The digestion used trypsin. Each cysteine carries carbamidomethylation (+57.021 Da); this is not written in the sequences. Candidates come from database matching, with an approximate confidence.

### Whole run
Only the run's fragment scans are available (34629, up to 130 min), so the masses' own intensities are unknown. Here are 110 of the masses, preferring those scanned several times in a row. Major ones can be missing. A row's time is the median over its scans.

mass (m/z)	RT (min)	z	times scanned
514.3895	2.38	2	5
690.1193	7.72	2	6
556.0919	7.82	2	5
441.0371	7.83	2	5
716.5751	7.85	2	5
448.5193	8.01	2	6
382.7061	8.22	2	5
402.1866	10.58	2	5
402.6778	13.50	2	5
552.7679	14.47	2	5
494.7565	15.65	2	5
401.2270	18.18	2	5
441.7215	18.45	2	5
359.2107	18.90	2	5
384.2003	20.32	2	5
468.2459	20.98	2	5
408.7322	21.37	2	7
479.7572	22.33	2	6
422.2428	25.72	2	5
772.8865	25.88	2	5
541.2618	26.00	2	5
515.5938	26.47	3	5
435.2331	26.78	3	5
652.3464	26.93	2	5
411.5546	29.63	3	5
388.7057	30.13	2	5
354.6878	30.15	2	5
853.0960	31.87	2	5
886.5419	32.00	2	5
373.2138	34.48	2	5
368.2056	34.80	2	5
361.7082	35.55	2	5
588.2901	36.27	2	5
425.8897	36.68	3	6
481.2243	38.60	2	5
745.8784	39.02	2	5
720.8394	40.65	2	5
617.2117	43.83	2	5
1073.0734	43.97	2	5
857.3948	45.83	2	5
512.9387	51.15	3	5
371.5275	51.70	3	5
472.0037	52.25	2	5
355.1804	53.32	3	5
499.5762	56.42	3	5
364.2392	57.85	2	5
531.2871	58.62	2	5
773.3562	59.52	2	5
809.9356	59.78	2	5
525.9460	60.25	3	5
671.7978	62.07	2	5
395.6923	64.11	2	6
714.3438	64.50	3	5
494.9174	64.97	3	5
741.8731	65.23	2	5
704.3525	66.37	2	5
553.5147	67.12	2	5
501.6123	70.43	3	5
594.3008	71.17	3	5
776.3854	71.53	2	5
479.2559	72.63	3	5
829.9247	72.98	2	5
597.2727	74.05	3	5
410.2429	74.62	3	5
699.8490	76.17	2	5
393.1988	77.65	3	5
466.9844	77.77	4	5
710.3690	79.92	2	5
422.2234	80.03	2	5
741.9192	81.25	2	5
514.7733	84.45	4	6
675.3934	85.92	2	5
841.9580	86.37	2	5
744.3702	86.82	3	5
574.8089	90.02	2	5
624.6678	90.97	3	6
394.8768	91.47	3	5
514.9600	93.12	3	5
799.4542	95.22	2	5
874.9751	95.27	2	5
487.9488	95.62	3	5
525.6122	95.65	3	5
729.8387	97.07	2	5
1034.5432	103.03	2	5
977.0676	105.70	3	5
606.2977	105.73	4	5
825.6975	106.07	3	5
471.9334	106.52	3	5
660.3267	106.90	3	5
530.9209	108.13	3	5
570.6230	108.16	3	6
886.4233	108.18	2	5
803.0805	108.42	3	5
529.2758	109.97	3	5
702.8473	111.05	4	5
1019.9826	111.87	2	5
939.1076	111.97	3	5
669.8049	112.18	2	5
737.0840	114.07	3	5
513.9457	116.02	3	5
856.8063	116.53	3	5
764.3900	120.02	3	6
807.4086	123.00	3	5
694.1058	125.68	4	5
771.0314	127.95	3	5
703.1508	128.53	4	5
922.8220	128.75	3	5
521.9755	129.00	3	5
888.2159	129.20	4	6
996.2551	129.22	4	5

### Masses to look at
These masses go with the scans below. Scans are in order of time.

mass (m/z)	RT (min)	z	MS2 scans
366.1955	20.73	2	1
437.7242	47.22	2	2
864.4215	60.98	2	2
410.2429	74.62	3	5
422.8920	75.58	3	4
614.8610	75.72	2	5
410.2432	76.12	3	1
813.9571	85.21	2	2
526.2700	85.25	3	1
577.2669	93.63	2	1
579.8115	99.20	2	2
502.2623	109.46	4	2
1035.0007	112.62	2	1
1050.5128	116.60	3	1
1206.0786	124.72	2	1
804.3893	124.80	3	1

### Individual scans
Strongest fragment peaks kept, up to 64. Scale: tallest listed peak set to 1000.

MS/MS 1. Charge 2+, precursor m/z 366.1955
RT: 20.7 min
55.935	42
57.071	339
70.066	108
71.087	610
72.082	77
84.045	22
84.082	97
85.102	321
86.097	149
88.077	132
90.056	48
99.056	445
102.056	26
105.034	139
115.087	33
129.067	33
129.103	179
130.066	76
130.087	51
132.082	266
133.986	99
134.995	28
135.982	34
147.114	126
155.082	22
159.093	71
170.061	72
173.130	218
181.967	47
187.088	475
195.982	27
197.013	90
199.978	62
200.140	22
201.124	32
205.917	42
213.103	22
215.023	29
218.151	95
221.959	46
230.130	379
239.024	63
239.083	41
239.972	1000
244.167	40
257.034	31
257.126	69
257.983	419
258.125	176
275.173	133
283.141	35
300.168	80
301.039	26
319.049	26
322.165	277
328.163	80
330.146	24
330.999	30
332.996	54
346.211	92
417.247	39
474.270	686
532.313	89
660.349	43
Annotation:
84.082: imm. K-NH3
129.103: y1-H2O
130.087: y1-NH3
147.114: y1
159.093: imm. W
200.140: y2-H2O
201.124: y2-NH3
218.151: y2
230.130: a2
257.126: GAAG internal
258.125: b2
275.173: y3
322.165: y7-NH3^2
346.211: y4
417.247: y5
474.270: y6
660.349: y7
Candidate peptides:
- AWGAAGAK (99%)

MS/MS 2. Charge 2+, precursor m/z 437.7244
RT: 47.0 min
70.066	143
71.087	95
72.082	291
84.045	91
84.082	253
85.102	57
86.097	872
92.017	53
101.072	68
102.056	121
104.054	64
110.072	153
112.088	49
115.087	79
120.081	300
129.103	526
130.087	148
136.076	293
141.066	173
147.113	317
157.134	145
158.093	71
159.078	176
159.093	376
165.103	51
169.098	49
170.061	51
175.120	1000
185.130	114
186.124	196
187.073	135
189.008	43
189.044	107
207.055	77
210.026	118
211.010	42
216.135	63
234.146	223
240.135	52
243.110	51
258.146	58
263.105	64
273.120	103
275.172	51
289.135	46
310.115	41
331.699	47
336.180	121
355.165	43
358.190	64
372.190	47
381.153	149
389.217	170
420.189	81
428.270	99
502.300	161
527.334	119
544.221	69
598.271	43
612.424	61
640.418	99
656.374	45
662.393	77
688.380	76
Annotation:
84.045: imm. Q-NH3
84.082: imm. K-NH3
86.097: imm. L/I
101.072: imm. Q
129.103: y1-H2O
130.087: y1-NH3
147.113: y1
159.078: a2
159.093: imm. W
187.073: b2
258.146: y2-NH3
275.172: y2
336.180: y5-NH3^2
372.190: y3-NH3
389.217: y3
502.300: y4
688.380: y5
Candidate peptides:
- ADWINQK (99%)

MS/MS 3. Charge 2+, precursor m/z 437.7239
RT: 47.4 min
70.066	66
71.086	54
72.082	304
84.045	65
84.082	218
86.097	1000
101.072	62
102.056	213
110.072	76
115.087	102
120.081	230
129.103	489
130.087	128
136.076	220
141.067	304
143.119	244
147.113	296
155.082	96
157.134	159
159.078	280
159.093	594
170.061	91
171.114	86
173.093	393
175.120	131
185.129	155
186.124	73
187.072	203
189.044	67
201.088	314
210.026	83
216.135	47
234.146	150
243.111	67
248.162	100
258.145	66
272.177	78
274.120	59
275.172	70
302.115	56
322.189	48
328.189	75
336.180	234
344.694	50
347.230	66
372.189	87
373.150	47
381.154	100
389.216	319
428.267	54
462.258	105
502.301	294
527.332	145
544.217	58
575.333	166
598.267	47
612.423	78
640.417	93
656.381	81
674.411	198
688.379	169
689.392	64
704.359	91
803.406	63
The same precursor as scan 2 and at about the same time. The peaks in common include that scan's b2, y1, y2, y3, y4 and y5.
Annotation:
84.045: imm. Q-NH3
84.082: imm. K-NH3
86.097: imm. L/I
101.072: imm. Q
129.103: y1-H2O
130.087: y1-NH3
147.113: y1
159.078: a2
159.093: imm. W
187.072: b2
258.145: y2-NH3
275.172: y2
336.180: y5-NH3^2
344.694: y5^2
372.189: y3-NH3
373.150: b3
389.216: y3
502.301: y4
688.379: y5
803.406: y6
Candidate peptides:
- ADWINQK (99%)

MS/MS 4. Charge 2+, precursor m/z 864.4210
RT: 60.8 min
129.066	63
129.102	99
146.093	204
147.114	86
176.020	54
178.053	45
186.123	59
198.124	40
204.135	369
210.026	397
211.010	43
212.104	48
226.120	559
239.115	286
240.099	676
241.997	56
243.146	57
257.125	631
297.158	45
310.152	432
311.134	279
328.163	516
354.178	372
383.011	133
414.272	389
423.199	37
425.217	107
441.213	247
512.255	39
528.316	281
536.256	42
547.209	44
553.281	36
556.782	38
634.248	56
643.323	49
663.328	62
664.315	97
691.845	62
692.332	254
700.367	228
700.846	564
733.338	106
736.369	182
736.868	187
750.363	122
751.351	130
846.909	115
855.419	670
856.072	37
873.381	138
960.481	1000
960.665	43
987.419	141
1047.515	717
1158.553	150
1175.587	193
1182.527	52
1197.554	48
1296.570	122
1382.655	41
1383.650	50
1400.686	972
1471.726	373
Annotation:
129.102: y1-H2O
147.114: y1
186.123: y2-H2O
198.124: PQ-CO internal
204.135: y2
212.104: NP internal
226.120: PQ internal
239.115: b2-H2O
240.099: b2-NH3
257.125: b2
297.158: QAP internal
310.152: b3-H2O
311.134: b3-NH3
328.163: b3
354.178: PQQ internal
414.272: y4
425.217: b4
441.213: PQQS internal
528.316: y5
663.328: b6-H2O
664.315: b6-NH3
691.845: y13-H2O^2
692.332: y13-NH3^2
700.367: y7
700.846: y13^2
736.369: y14^2
736.868: y14^2 isotope
750.363: b7-H2O
855.419: prec-H2O^2
960.481: y9
1047.515: y10
1158.553: y11-NH3
1182.527: b11-H2O
1296.570: b12-H2O
1383.650: y13-NH3
1400.686: y13
1471.726: y14
Candidate peptides:
- QQAPQQSPYGDNPLGK (99%)

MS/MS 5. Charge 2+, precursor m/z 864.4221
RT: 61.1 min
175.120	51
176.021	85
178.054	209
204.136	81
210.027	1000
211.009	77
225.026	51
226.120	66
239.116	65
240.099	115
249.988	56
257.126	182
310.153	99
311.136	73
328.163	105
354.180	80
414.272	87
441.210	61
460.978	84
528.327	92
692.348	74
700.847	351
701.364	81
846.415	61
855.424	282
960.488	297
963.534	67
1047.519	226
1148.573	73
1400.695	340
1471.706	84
Same precursor as scan 4 and at about the same time. Shared peaks include scan 4's b3, y2, y4, y9, y10, y13, y13^2 and y14.
Annotation:
204.136: y2
226.120: PQ internal
239.116: b2-H2O
240.099: b2-NH3
257.126: b2
310.153: b3-H2O
311.136: b3-NH3
328.163: b3
354.180: PQQ internal
414.272: y4
441.210: PQQS internal
700.847: y13^2
846.415: y8-NH3
855.424: prec-H2O^2
960.488: y9
1047.519: y10
1400.695: y13
1471.706: y14
Candidate peptides:
- QQAPQQSPYGDNPLGK (90%)

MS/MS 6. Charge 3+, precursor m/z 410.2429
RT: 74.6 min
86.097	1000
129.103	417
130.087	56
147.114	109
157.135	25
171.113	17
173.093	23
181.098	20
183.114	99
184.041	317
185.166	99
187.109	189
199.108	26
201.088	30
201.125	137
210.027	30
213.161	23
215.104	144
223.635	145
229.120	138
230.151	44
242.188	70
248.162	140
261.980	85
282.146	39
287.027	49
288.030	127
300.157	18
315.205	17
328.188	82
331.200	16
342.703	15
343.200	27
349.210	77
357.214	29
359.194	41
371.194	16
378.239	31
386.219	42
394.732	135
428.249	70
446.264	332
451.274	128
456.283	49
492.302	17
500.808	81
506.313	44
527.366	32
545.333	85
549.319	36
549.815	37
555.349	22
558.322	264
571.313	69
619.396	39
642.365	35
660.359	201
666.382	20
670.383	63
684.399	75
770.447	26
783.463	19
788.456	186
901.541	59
Annotation:
86.097: imm. L/I
129.103: y1-H2O
130.087: y1-NH3
147.114: y1
171.113: PT-CO internal
181.098: PT-H2O internal
185.166: VL-CO internal
187.109: DV-CO internal
199.108: PT internal
201.125: a2
213.161: VL internal
215.104: DV internal
223.635: y4^2
229.120: b2
230.151: y2-H2O
242.188: LK internal
248.162: y2
282.146: PTT-H2O internal
300.157: PTT internal
328.188: b3
331.200: y3-H2O
342.703: b6^2
343.200: KDV internal
349.210: y3
357.214: LKD internal
386.219: y7-NH3^2
394.732: y7^2
428.249: y4-H2O
446.264: y4
451.274: y8^2
456.283: DVLK internal
500.808: y9^2
545.333: y5
549.319: y10-H2O^2
549.815: y10-H2O^2 isotope
558.322: y10^2
660.359: y6
666.382: b6-H2O
684.399: b6
770.447: y7-H2O
783.463: b7
788.456: y7
901.541: y8
Candidate peptides:
- LDVLKDVPTTK (99%)

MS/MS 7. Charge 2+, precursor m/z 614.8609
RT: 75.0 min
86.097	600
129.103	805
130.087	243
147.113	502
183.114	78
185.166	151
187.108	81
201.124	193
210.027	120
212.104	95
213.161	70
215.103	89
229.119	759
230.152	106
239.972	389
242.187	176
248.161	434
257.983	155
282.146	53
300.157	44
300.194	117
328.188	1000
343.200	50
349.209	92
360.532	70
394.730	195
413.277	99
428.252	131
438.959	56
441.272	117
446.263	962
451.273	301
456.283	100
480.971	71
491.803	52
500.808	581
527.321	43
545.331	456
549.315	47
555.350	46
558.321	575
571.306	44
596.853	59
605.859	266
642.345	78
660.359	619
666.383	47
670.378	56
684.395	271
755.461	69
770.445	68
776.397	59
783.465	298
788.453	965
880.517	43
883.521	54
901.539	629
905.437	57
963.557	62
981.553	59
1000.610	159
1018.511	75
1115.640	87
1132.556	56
Same neutral mass as scan 6, in a different charge state and at about the same time. The peaks in common include scan 6's y5, y6, y7, y7^2, y8, y8^2, y9^2 and y10^2.
Annotation:
86.097: imm. L/I
129.103: y1-H2O
130.087: y1-NH3
147.113: y1
185.166: VL-CO internal
187.108: DV-CO internal
201.124: a2
213.161: VL internal
215.103: DV internal
229.119: b2
230.152: y2-H2O
242.187: LK internal
248.161: y2
282.146: PTT-H2O internal
300.157: PTT internal
300.194: a3
328.188: b3
343.200: KDV internal
349.209: y3
394.730: y7^2
413.277: a4
428.252: y4-H2O
441.272: b4
446.263: y4
451.273: y8^2
456.283: DVLK internal
491.803: y9-H2O^2
500.808: y9^2
527.321: y5-H2O
545.331: y5
549.315: y10-H2O^2
558.321: y10^2
605.859: prec-H2O^2
642.345: y6-H2O
660.359: y6
666.383: b6-H2O
684.395: b6
770.445: y7-H2O
783.465: b7
788.453: y7
880.517: b8
883.521: y8-H2O
901.539: y8
963.557: b9-H2O
1000.610: y9
1115.640: y10
Candidate peptides:
- LDVLKDVPTTK (99%)

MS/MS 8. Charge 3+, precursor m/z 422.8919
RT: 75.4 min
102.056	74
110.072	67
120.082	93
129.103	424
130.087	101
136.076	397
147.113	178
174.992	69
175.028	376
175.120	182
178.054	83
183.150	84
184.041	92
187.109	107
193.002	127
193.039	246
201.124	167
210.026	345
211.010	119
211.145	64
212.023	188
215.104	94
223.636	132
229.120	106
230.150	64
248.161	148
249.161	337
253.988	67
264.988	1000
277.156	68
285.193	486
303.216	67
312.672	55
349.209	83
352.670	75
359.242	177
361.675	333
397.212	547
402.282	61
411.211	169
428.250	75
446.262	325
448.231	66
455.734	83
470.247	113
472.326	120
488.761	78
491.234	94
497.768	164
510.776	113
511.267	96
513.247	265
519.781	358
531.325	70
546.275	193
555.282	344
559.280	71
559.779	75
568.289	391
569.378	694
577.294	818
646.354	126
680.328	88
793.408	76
Relative to scan 7, this peptide measures about 37.95 Da heavier. Recurring here: scan 7's b2, y1, y2, y3 and y4. Moved by the same mass, divided by the ion's charge: that scan's y8^2 to 470.247, y9^2 to 519.781, y10^2 to 577.294.
Annotation:
129.103: y1-H2O
130.087: y1-NH3
147.113: y1
201.124: a2
223.636: y4^2
229.120: b2
230.150: y2-H2O
248.161: y2
349.209: y3
352.670: b6-H2O^2
361.675: b6^2
411.211: b7^2
428.250: y4-H2O
446.262: y4
470.247: y8^2
510.776: y9-H2O^2
511.267: y9-NH3^2
519.781: y9^2
568.289: y10-H2O^2
577.294: y10^2
Candidate peptides:
- LDVLKDVPTTK and a calcium ion in place of two protons (+37.947 Da), position not fixed by the fragments (90%)

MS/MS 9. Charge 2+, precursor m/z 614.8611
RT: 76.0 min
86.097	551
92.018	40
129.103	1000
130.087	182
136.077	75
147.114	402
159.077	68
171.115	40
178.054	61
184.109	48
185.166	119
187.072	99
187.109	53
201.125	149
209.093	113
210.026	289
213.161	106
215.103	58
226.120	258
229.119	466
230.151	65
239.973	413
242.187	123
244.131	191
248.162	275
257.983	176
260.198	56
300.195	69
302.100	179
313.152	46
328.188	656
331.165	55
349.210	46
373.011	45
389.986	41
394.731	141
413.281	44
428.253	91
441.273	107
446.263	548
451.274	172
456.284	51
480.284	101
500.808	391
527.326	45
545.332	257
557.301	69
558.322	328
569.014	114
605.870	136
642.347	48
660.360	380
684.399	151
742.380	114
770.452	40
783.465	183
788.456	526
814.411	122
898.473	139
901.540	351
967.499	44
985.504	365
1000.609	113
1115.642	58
Same precursor as scan 7. The peaks in common include scan 7's y7, y7^2, y8, y8^2, y9, y9^2, y10 and y10^2.
Annotation:
86.097: imm. L/I
129.103: y1-H2O
130.087: y1-NH3
147.114: y1
185.166: VL-CO internal
187.109: DV-CO internal
201.125: a2
213.161: VL internal
215.103: DV internal
229.119: b2
230.151: y2-H2O
242.187: LK internal
244.131: KD internal
248.162: y2
300.195: a3
328.188: b3
349.210: y3
394.731: y7^2
413.281: a4
428.253: y4-H2O
441.273: b4
446.263: y4
451.274: y8^2
456.284: DVLK internal
500.808: y9^2
527.326: y5-H2O
545.332: y5
558.322: y10^2
642.347: y6-H2O
660.360: y6
684.399: b6
770.452: y7-H2O
783.465: b7
788.456: y7
901.540: y8
1000.609: y9
1115.642: y10
Candidate peptides:
- LDVLKDVPTTK (99%)

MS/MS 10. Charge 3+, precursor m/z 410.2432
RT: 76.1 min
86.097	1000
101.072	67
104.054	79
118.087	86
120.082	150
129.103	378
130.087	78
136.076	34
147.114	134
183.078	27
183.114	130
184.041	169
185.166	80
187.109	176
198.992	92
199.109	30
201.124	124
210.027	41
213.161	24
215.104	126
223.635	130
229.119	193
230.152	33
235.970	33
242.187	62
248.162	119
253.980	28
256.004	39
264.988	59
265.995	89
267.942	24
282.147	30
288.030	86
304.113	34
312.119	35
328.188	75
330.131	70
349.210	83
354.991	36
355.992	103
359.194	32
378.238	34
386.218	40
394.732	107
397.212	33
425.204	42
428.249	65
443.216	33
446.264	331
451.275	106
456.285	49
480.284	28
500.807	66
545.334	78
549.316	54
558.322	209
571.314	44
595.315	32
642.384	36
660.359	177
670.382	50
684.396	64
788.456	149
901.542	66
Same neutral mass as scan 9, at another charge and at about the same time. The peaks in common include scan 9's y5, y6, y7, y7^2, y8, y8^2, y9^2 and y10^2.
Annotation:
86.097: imm. L/I
129.103: y1-H2O
130.087: y1-NH3
147.114: y1
185.166: VL-CO internal
187.109: DV-CO internal
199.109: PT internal
201.124: a2
213.161: VL internal
215.104: DV internal
223.635: y4^2
229.119: b2
230.152: y2-H2O
242.187: LK internal
248.162: y2
328.188: b3
349.210: y3
386.218: y7-NH3^2
394.732: y7^2
428.249: y4-H2O
446.264: y4
451.275: y8^2
456.285: DVLK internal
500.807: y9^2
545.334: y5
549.316: y10-H2O^2
558.322: y10^2
660.359: y6
684.396: b6
788.456: y7
901.542: y8
Candidate peptides:
- LDVLKDVPTTK (99%)

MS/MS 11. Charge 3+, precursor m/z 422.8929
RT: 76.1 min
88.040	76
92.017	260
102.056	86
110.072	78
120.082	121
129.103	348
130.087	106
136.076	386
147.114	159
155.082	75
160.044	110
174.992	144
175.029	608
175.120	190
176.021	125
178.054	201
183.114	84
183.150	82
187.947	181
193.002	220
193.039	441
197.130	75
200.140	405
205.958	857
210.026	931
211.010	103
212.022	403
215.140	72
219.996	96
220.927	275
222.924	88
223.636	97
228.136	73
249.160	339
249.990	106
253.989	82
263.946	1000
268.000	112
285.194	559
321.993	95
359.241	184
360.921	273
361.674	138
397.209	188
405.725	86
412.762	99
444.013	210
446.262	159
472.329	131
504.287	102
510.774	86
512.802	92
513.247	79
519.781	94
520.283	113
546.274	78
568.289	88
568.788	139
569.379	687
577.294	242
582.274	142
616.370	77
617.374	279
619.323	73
Annotation:
88.040: imm. D
129.103: y1-H2O
130.087: y1-NH3
147.114: y1
223.636: y4^2
361.674: b6^2
446.262: y4
510.774: y9-H2O^2
519.781: y9^2
520.283: y9^2 isotope
568.289: y10-H2O^2
568.788: y10-NH3^2
577.294: y10^2
Candidate peptides:
- LDVLKDVPTTK with a calcium ion in place of two protons (+37.947 Da) (unlocalised) (40%)

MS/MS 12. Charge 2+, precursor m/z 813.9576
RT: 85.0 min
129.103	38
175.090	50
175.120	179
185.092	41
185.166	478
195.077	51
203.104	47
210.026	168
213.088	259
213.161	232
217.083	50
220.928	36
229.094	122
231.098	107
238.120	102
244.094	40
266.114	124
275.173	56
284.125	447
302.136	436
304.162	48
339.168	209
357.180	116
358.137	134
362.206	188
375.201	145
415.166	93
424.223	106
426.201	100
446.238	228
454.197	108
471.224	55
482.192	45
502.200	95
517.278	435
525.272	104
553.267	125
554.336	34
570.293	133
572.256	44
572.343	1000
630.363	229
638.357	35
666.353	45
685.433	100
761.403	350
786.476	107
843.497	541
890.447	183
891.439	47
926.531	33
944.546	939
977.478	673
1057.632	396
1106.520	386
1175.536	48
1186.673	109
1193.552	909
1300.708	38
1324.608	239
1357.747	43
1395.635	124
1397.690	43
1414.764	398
Annotation:
129.103: y1-H2O
185.166: a2
213.161: b2
229.094: GGN internal
244.094: NE internal
275.173: y3
339.168: NEL-H2O internal
357.180: NEL internal
358.137: GGNE internal
362.206: y4
424.223: b5-NH3
553.267: b6-NH3
554.336: y6-H2O
570.293: b6
572.343: y6
666.353: b7-NH3
685.433: y7
786.476: y8
843.497: y9
926.531: y10-H2O
944.546: y10
1057.632: y11
1186.673: y12
1300.708: y13
1357.747: y14
1414.764: y15
Candidate peptides:
- IVGGNELTGTIPISGAK (99%)
Likely also present: ETAMSESEMIAAAER, 2+, precursor 813.36. Ions: y1 175.120, b2 231.098, b3 302.136, y2 304.162, y3 375.201, y4 446.238, y5 517.278, y6 630.363, y7 761.403, y8 890.447, y9 977.478, y10 1106.520, y11 1193.552, y13 1395.635

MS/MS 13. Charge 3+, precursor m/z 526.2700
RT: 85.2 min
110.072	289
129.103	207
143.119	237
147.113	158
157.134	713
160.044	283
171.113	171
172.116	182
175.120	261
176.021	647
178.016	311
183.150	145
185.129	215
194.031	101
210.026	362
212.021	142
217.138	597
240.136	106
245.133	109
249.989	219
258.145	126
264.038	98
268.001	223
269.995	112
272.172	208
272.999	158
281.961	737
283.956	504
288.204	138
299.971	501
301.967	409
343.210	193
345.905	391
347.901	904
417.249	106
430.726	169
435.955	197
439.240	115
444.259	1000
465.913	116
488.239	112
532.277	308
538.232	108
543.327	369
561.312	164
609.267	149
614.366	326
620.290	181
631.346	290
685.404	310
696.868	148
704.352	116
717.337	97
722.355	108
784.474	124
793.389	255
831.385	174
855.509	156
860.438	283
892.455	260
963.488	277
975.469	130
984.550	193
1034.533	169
Annotation:
110.072: imm. H
129.103: y1-H2O
147.113: y1
217.138: a2
245.133: b2
430.726: y7^2
488.239: y8^2
860.438: y7
975.469: y8
Candidate peptides:
- MIGISVDPVENHHK selected as M+1 (50%)

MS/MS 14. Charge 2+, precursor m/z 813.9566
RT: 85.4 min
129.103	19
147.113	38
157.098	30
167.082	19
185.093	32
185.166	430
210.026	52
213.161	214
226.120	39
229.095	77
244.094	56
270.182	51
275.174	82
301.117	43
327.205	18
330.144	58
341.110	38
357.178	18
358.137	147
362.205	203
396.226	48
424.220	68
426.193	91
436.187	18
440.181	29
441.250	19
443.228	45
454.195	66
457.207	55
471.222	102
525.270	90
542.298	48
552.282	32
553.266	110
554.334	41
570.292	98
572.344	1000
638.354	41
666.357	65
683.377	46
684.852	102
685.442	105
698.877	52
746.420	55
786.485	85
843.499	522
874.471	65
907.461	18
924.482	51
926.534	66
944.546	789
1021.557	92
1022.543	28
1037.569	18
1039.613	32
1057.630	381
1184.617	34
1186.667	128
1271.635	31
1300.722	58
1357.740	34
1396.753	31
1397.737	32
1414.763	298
Same precursor as scan 12 and at about the same time. Shared peaks include scan 12's y6, y9, y10, y11, y12, y13, y14 and y15.
Annotation:
129.103: y1-H2O
147.113: y1
157.098: VG internal
185.166: a2
213.161: b2
229.095: GGN internal
244.094: NE internal
270.182: b3
275.174: y3
301.117: GNE internal
327.205: b4
357.178: NEL internal
358.137: GGNE internal
362.205: y4
424.220: b5-NH3
441.250: b5
542.298: a6
552.282: b6-H2O
553.266: b6-NH3
554.334: y6-H2O
570.292: b6
572.344: y6
683.377: b7
698.877: y15-H2O^2
843.499: y9
924.482: b10-H2O
926.534: y10-H2O
944.546: y10
1037.569: b11-H2O
1039.613: y11-H2O
1057.630: y11
1186.667: y12
1300.722: y13
1357.740: y14
1396.753: y15-H2O
1397.737: y15-NH3
1414.763: y15
Candidate peptides:
- IVGGNELTGTIPISGAK (99%)

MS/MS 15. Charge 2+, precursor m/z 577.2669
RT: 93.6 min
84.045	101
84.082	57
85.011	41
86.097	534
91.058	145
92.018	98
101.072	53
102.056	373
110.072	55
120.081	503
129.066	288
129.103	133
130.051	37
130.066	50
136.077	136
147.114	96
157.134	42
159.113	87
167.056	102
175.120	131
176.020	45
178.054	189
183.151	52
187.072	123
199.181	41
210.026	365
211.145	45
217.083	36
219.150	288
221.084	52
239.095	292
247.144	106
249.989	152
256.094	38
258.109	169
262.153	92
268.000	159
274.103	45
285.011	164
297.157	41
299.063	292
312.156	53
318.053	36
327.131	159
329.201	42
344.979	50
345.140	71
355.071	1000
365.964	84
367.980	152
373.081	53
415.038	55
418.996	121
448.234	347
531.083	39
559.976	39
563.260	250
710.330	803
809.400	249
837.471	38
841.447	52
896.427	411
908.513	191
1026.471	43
Annotation:
84.045: imm. E-H2O
101.072: a2
102.056: imm. E
120.081: imm. F
129.066: b2
175.120: y1
256.094: GES-H2O internal
258.109: b3
262.153: y2
274.103: GES internal
327.131: b4-H2O
345.140: b4
448.234: y3
563.260: y4
710.330: y5
809.400: y6
896.427: y7
Candidate peptides:
- AGESVFDWSR (99%)

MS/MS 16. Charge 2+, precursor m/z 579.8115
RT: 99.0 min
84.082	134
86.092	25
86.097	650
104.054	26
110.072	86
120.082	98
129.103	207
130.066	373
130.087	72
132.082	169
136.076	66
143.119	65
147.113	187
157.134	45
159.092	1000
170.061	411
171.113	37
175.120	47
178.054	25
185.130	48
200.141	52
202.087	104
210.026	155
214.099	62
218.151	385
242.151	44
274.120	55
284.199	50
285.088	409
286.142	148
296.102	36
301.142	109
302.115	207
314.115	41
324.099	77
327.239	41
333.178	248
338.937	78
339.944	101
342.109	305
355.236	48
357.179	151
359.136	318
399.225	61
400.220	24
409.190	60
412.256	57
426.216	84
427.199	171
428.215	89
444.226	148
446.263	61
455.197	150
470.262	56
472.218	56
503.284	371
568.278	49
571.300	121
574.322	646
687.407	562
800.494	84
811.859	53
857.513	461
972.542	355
Annotation:
84.082: imm. K-NH3
86.097: imm. L/I
129.103: y1-H2O
130.087: y1-NH3
143.119: GL-CO internal
147.113: y1
157.134: IA-CO internal
159.092: imm. W
171.113: GL internal
185.130: IA internal
200.141: y2-H2O
218.151: y2
242.151: IAG internal
274.120: a2
284.199: GLI internal
286.142: DGL internal
302.115: b2
333.178: y3
355.236: GLIA internal
357.179: AGID internal
359.136: b3
399.225: DGLI internal
444.226: a4
446.263: y4
472.218: b4
503.284: y5
571.300: prec-NH3^2
574.322: y6
687.407: y7
800.494: y8
857.513: y9
972.542: y10
Candidate peptides:
- WDGLIAGIDAK (99%)

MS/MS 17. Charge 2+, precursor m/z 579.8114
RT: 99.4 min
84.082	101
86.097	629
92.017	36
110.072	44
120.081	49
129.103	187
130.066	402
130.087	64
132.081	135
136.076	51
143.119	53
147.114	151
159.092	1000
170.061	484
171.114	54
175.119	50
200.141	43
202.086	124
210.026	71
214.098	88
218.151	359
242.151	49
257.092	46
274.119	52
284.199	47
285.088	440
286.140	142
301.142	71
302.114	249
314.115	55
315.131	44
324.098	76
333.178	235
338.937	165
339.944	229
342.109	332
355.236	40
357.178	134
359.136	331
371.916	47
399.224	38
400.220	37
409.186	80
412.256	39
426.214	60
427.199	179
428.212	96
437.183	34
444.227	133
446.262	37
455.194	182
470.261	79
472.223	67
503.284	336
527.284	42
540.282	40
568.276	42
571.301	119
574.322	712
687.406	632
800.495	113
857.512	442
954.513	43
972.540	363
Same precursor as scan 16 and at about the same time. Shared peaks include that scan's y3, y4, y5, y6, y7, y8, y9 and y10.
Annotation:
84.082: imm. K-NH3
86.097: imm. L/I
129.103: y1-H2O
130.087: y1-NH3
143.119: GL-CO internal
147.114: y1
159.092: imm. W
171.114: GL internal
200.141: y2-H2O
218.151: y2
242.151: IAG internal
274.119: a2
284.199: GLI internal
286.140: DGL internal
302.114: b2
333.178: y3
355.236: GLIA internal
357.178: AGID internal
359.136: b3
399.224: DGLI internal
444.227: a4
446.262: y4
472.223: b4
503.284: y5
571.301: prec-NH3^2
574.322: y6
687.406: y7
800.495: y8
857.512: y9
972.540: y10
Candidate peptides:
- WDGLIAGIDAK (99%)

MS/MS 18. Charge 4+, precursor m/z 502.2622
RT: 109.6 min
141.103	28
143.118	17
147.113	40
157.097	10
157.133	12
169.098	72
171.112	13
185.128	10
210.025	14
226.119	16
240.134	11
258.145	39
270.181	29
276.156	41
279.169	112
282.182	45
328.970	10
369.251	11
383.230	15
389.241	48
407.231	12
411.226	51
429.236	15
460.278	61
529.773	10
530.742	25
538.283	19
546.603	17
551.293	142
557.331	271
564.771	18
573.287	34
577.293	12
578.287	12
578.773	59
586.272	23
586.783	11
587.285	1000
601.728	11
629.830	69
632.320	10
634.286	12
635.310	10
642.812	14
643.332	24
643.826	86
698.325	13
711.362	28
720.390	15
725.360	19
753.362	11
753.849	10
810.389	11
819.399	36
Annotation: -
Candidate peptides: no reliable match

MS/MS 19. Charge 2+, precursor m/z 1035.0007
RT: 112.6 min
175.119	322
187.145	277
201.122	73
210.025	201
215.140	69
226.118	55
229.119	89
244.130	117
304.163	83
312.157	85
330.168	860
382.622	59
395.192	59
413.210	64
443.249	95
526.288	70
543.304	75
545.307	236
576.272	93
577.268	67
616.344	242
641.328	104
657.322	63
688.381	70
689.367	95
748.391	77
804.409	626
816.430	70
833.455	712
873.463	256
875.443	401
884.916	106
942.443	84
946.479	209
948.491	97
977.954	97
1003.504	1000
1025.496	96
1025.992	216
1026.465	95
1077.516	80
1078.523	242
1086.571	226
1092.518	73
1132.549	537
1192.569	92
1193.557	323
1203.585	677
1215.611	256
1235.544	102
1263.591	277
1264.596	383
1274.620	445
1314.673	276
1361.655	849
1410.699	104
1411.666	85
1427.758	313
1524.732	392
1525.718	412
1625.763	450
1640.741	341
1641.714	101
Annotation:
175.119: y1
187.145: a2
215.140: b2
229.119: ID internal
304.163: y2
312.157: b3-H2O
330.168: b3
443.249: b4
526.288: b5-H2O
545.307: y5
616.344: y6
804.409: y8
875.443: y9
946.479: y10
1003.504: y11
1025.496: prec-H2O^2
1025.992: prec-NH3^2
1132.549: y12
1203.585: y13
1264.596: b13
1274.620: y14
1361.655: y15
1524.732: y16
1625.763: y17
Candidate peptides:
- TIDITYSAAEGAAGMAGAIER selected as M+1 (90%)

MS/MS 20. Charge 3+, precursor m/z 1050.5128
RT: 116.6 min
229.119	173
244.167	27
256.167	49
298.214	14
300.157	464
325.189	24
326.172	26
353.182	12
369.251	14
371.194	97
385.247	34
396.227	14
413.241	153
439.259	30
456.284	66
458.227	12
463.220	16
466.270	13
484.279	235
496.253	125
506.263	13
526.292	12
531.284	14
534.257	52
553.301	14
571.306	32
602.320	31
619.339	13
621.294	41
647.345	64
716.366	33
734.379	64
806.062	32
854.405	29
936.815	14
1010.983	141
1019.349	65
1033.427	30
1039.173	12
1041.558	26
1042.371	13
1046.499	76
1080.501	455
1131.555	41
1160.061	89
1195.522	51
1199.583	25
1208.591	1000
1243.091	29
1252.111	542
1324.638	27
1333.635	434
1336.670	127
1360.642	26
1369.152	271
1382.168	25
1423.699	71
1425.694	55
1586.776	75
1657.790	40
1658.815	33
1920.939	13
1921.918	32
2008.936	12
Annotation:
229.119: b2
256.167: ALA internal
298.214: LAL internal
300.157: b3
325.189: PGVA internal
369.251: LALA internal
385.247: a4
396.227: PGVAA internal
413.241: b4
456.284: a5
466.270: b5-H2O
484.279: b5
496.253: y4
647.345: b6
716.366: b7-H2O
734.379: b7
854.405: y8
1010.983: y18^2
1046.499: y19^2
1080.501: y10
1131.555: y21^2
1160.061: y22^2
1195.522: y11
1199.583: y23-H2O^2
1208.591: y23^2
1243.091: y24-H2O^2
1252.111: y24^2
1324.638: y25-H2O^2
1333.635: y25^2
1360.642: y26-NH3^2
1369.152: y26^2
1425.694: y27^2
Candidate peptides:
- DLALAYSPGVAAPCLAIRDDPETAADYTGR (90%)

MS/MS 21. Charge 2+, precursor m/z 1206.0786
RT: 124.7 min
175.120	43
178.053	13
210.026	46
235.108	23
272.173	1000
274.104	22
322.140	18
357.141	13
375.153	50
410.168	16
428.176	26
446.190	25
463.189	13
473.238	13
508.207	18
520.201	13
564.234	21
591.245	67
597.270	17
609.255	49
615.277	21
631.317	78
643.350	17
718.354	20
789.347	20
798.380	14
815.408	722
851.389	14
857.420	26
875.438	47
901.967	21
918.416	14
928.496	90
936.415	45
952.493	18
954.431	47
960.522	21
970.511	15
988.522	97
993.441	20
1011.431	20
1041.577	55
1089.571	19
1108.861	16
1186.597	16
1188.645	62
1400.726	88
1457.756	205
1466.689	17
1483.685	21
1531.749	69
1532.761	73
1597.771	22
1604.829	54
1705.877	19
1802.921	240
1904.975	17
Annotation:
175.120: y1
235.108: b2
272.173: y2
274.104: SGE internal
322.140: b3
375.153: SGET internal
473.238: PDFL internal
508.207: b5
591.245: b6-H2O
609.255: b6
615.277: PTFGPD internal
631.317: y5
718.354: y6
789.347: b8-H2O
798.380: y7-NH3
815.408: y7
901.967: y16^2
928.496: y8
936.415: b9-H2O
952.493: y17^2
954.431: b9
993.441: b10-H2O
1011.431: b10
1041.577: y9
1188.645: y10
1400.726: y12
1457.756: y13
1483.685: b14
1604.829: y14
1705.877: y15
1802.921: y16
Candidate peptides:
- AYSGETPTFGPDFLIPSPFDPR (99%)

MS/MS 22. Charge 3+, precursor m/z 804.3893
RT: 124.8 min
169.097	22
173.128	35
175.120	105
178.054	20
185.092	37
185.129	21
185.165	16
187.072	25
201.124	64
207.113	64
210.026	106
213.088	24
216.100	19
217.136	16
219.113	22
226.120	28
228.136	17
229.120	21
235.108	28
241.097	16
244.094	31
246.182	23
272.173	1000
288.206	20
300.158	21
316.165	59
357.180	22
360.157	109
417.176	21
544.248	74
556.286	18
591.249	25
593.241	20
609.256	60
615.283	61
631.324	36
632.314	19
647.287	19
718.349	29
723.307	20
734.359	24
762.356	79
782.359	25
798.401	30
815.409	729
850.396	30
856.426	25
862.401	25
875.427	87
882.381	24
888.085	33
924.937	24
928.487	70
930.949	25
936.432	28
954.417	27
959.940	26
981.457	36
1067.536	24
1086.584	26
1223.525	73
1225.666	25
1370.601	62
Same neutral mass as scan 21, in a different charge state and at about the same time. Recurring here: that scan's b6, b9, y1, y2, y5, y6, y7 and y8.
Annotation:
175.120: y1
185.092: PS internal
187.072: GE internal
207.113: a2
213.088: PD internal
235.108: b2
272.173: y2
300.158: TPT internal
316.165: y5^2
360.157: PDF internal
417.176: FGPD internal
591.249: b6-H2O
609.256: b6
615.283: PTFGPD internal
631.324: y5
718.349: y6
798.401: prec-H2O^3
815.409: y7
928.487: y8
954.417: b9
1223.525: b12
1370.601: b13
Candidate peptides:
- AYSGETPTFGPDFLIPSPFDPR (99%)

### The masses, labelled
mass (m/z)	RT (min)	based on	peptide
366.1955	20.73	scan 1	AWGAAGAK
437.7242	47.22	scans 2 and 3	ADWINQK
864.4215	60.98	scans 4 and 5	QQAPQQSPYGDNPLGK
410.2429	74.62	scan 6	LDVLKDVPTTK
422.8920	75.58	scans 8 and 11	LDVLKDVPTTK + a calcium ion in place of two protons (+37.947 Da) (site open)
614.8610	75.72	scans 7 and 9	LDVLKDVPTTK
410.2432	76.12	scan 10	LDVLKDVPTTK
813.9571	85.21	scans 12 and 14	IVGGNELTGTIPISGAK
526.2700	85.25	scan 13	MIGISVDPVENHHK selected as M+1 (only a guess)
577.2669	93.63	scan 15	AGESVFDWSR
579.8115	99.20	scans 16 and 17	WDGLIAGIDAK
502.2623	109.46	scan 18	unknown
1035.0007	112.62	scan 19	TIDITYSAAEGAAGMAGAIER selected as M+1
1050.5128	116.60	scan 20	DLALAYSPGVAAPCLAIRDDPETAADYTGR
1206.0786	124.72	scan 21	AYSGETPTFGPDFLIPSPFDPR
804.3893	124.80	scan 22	AYSGETPTFGPDFLIPSPFDPR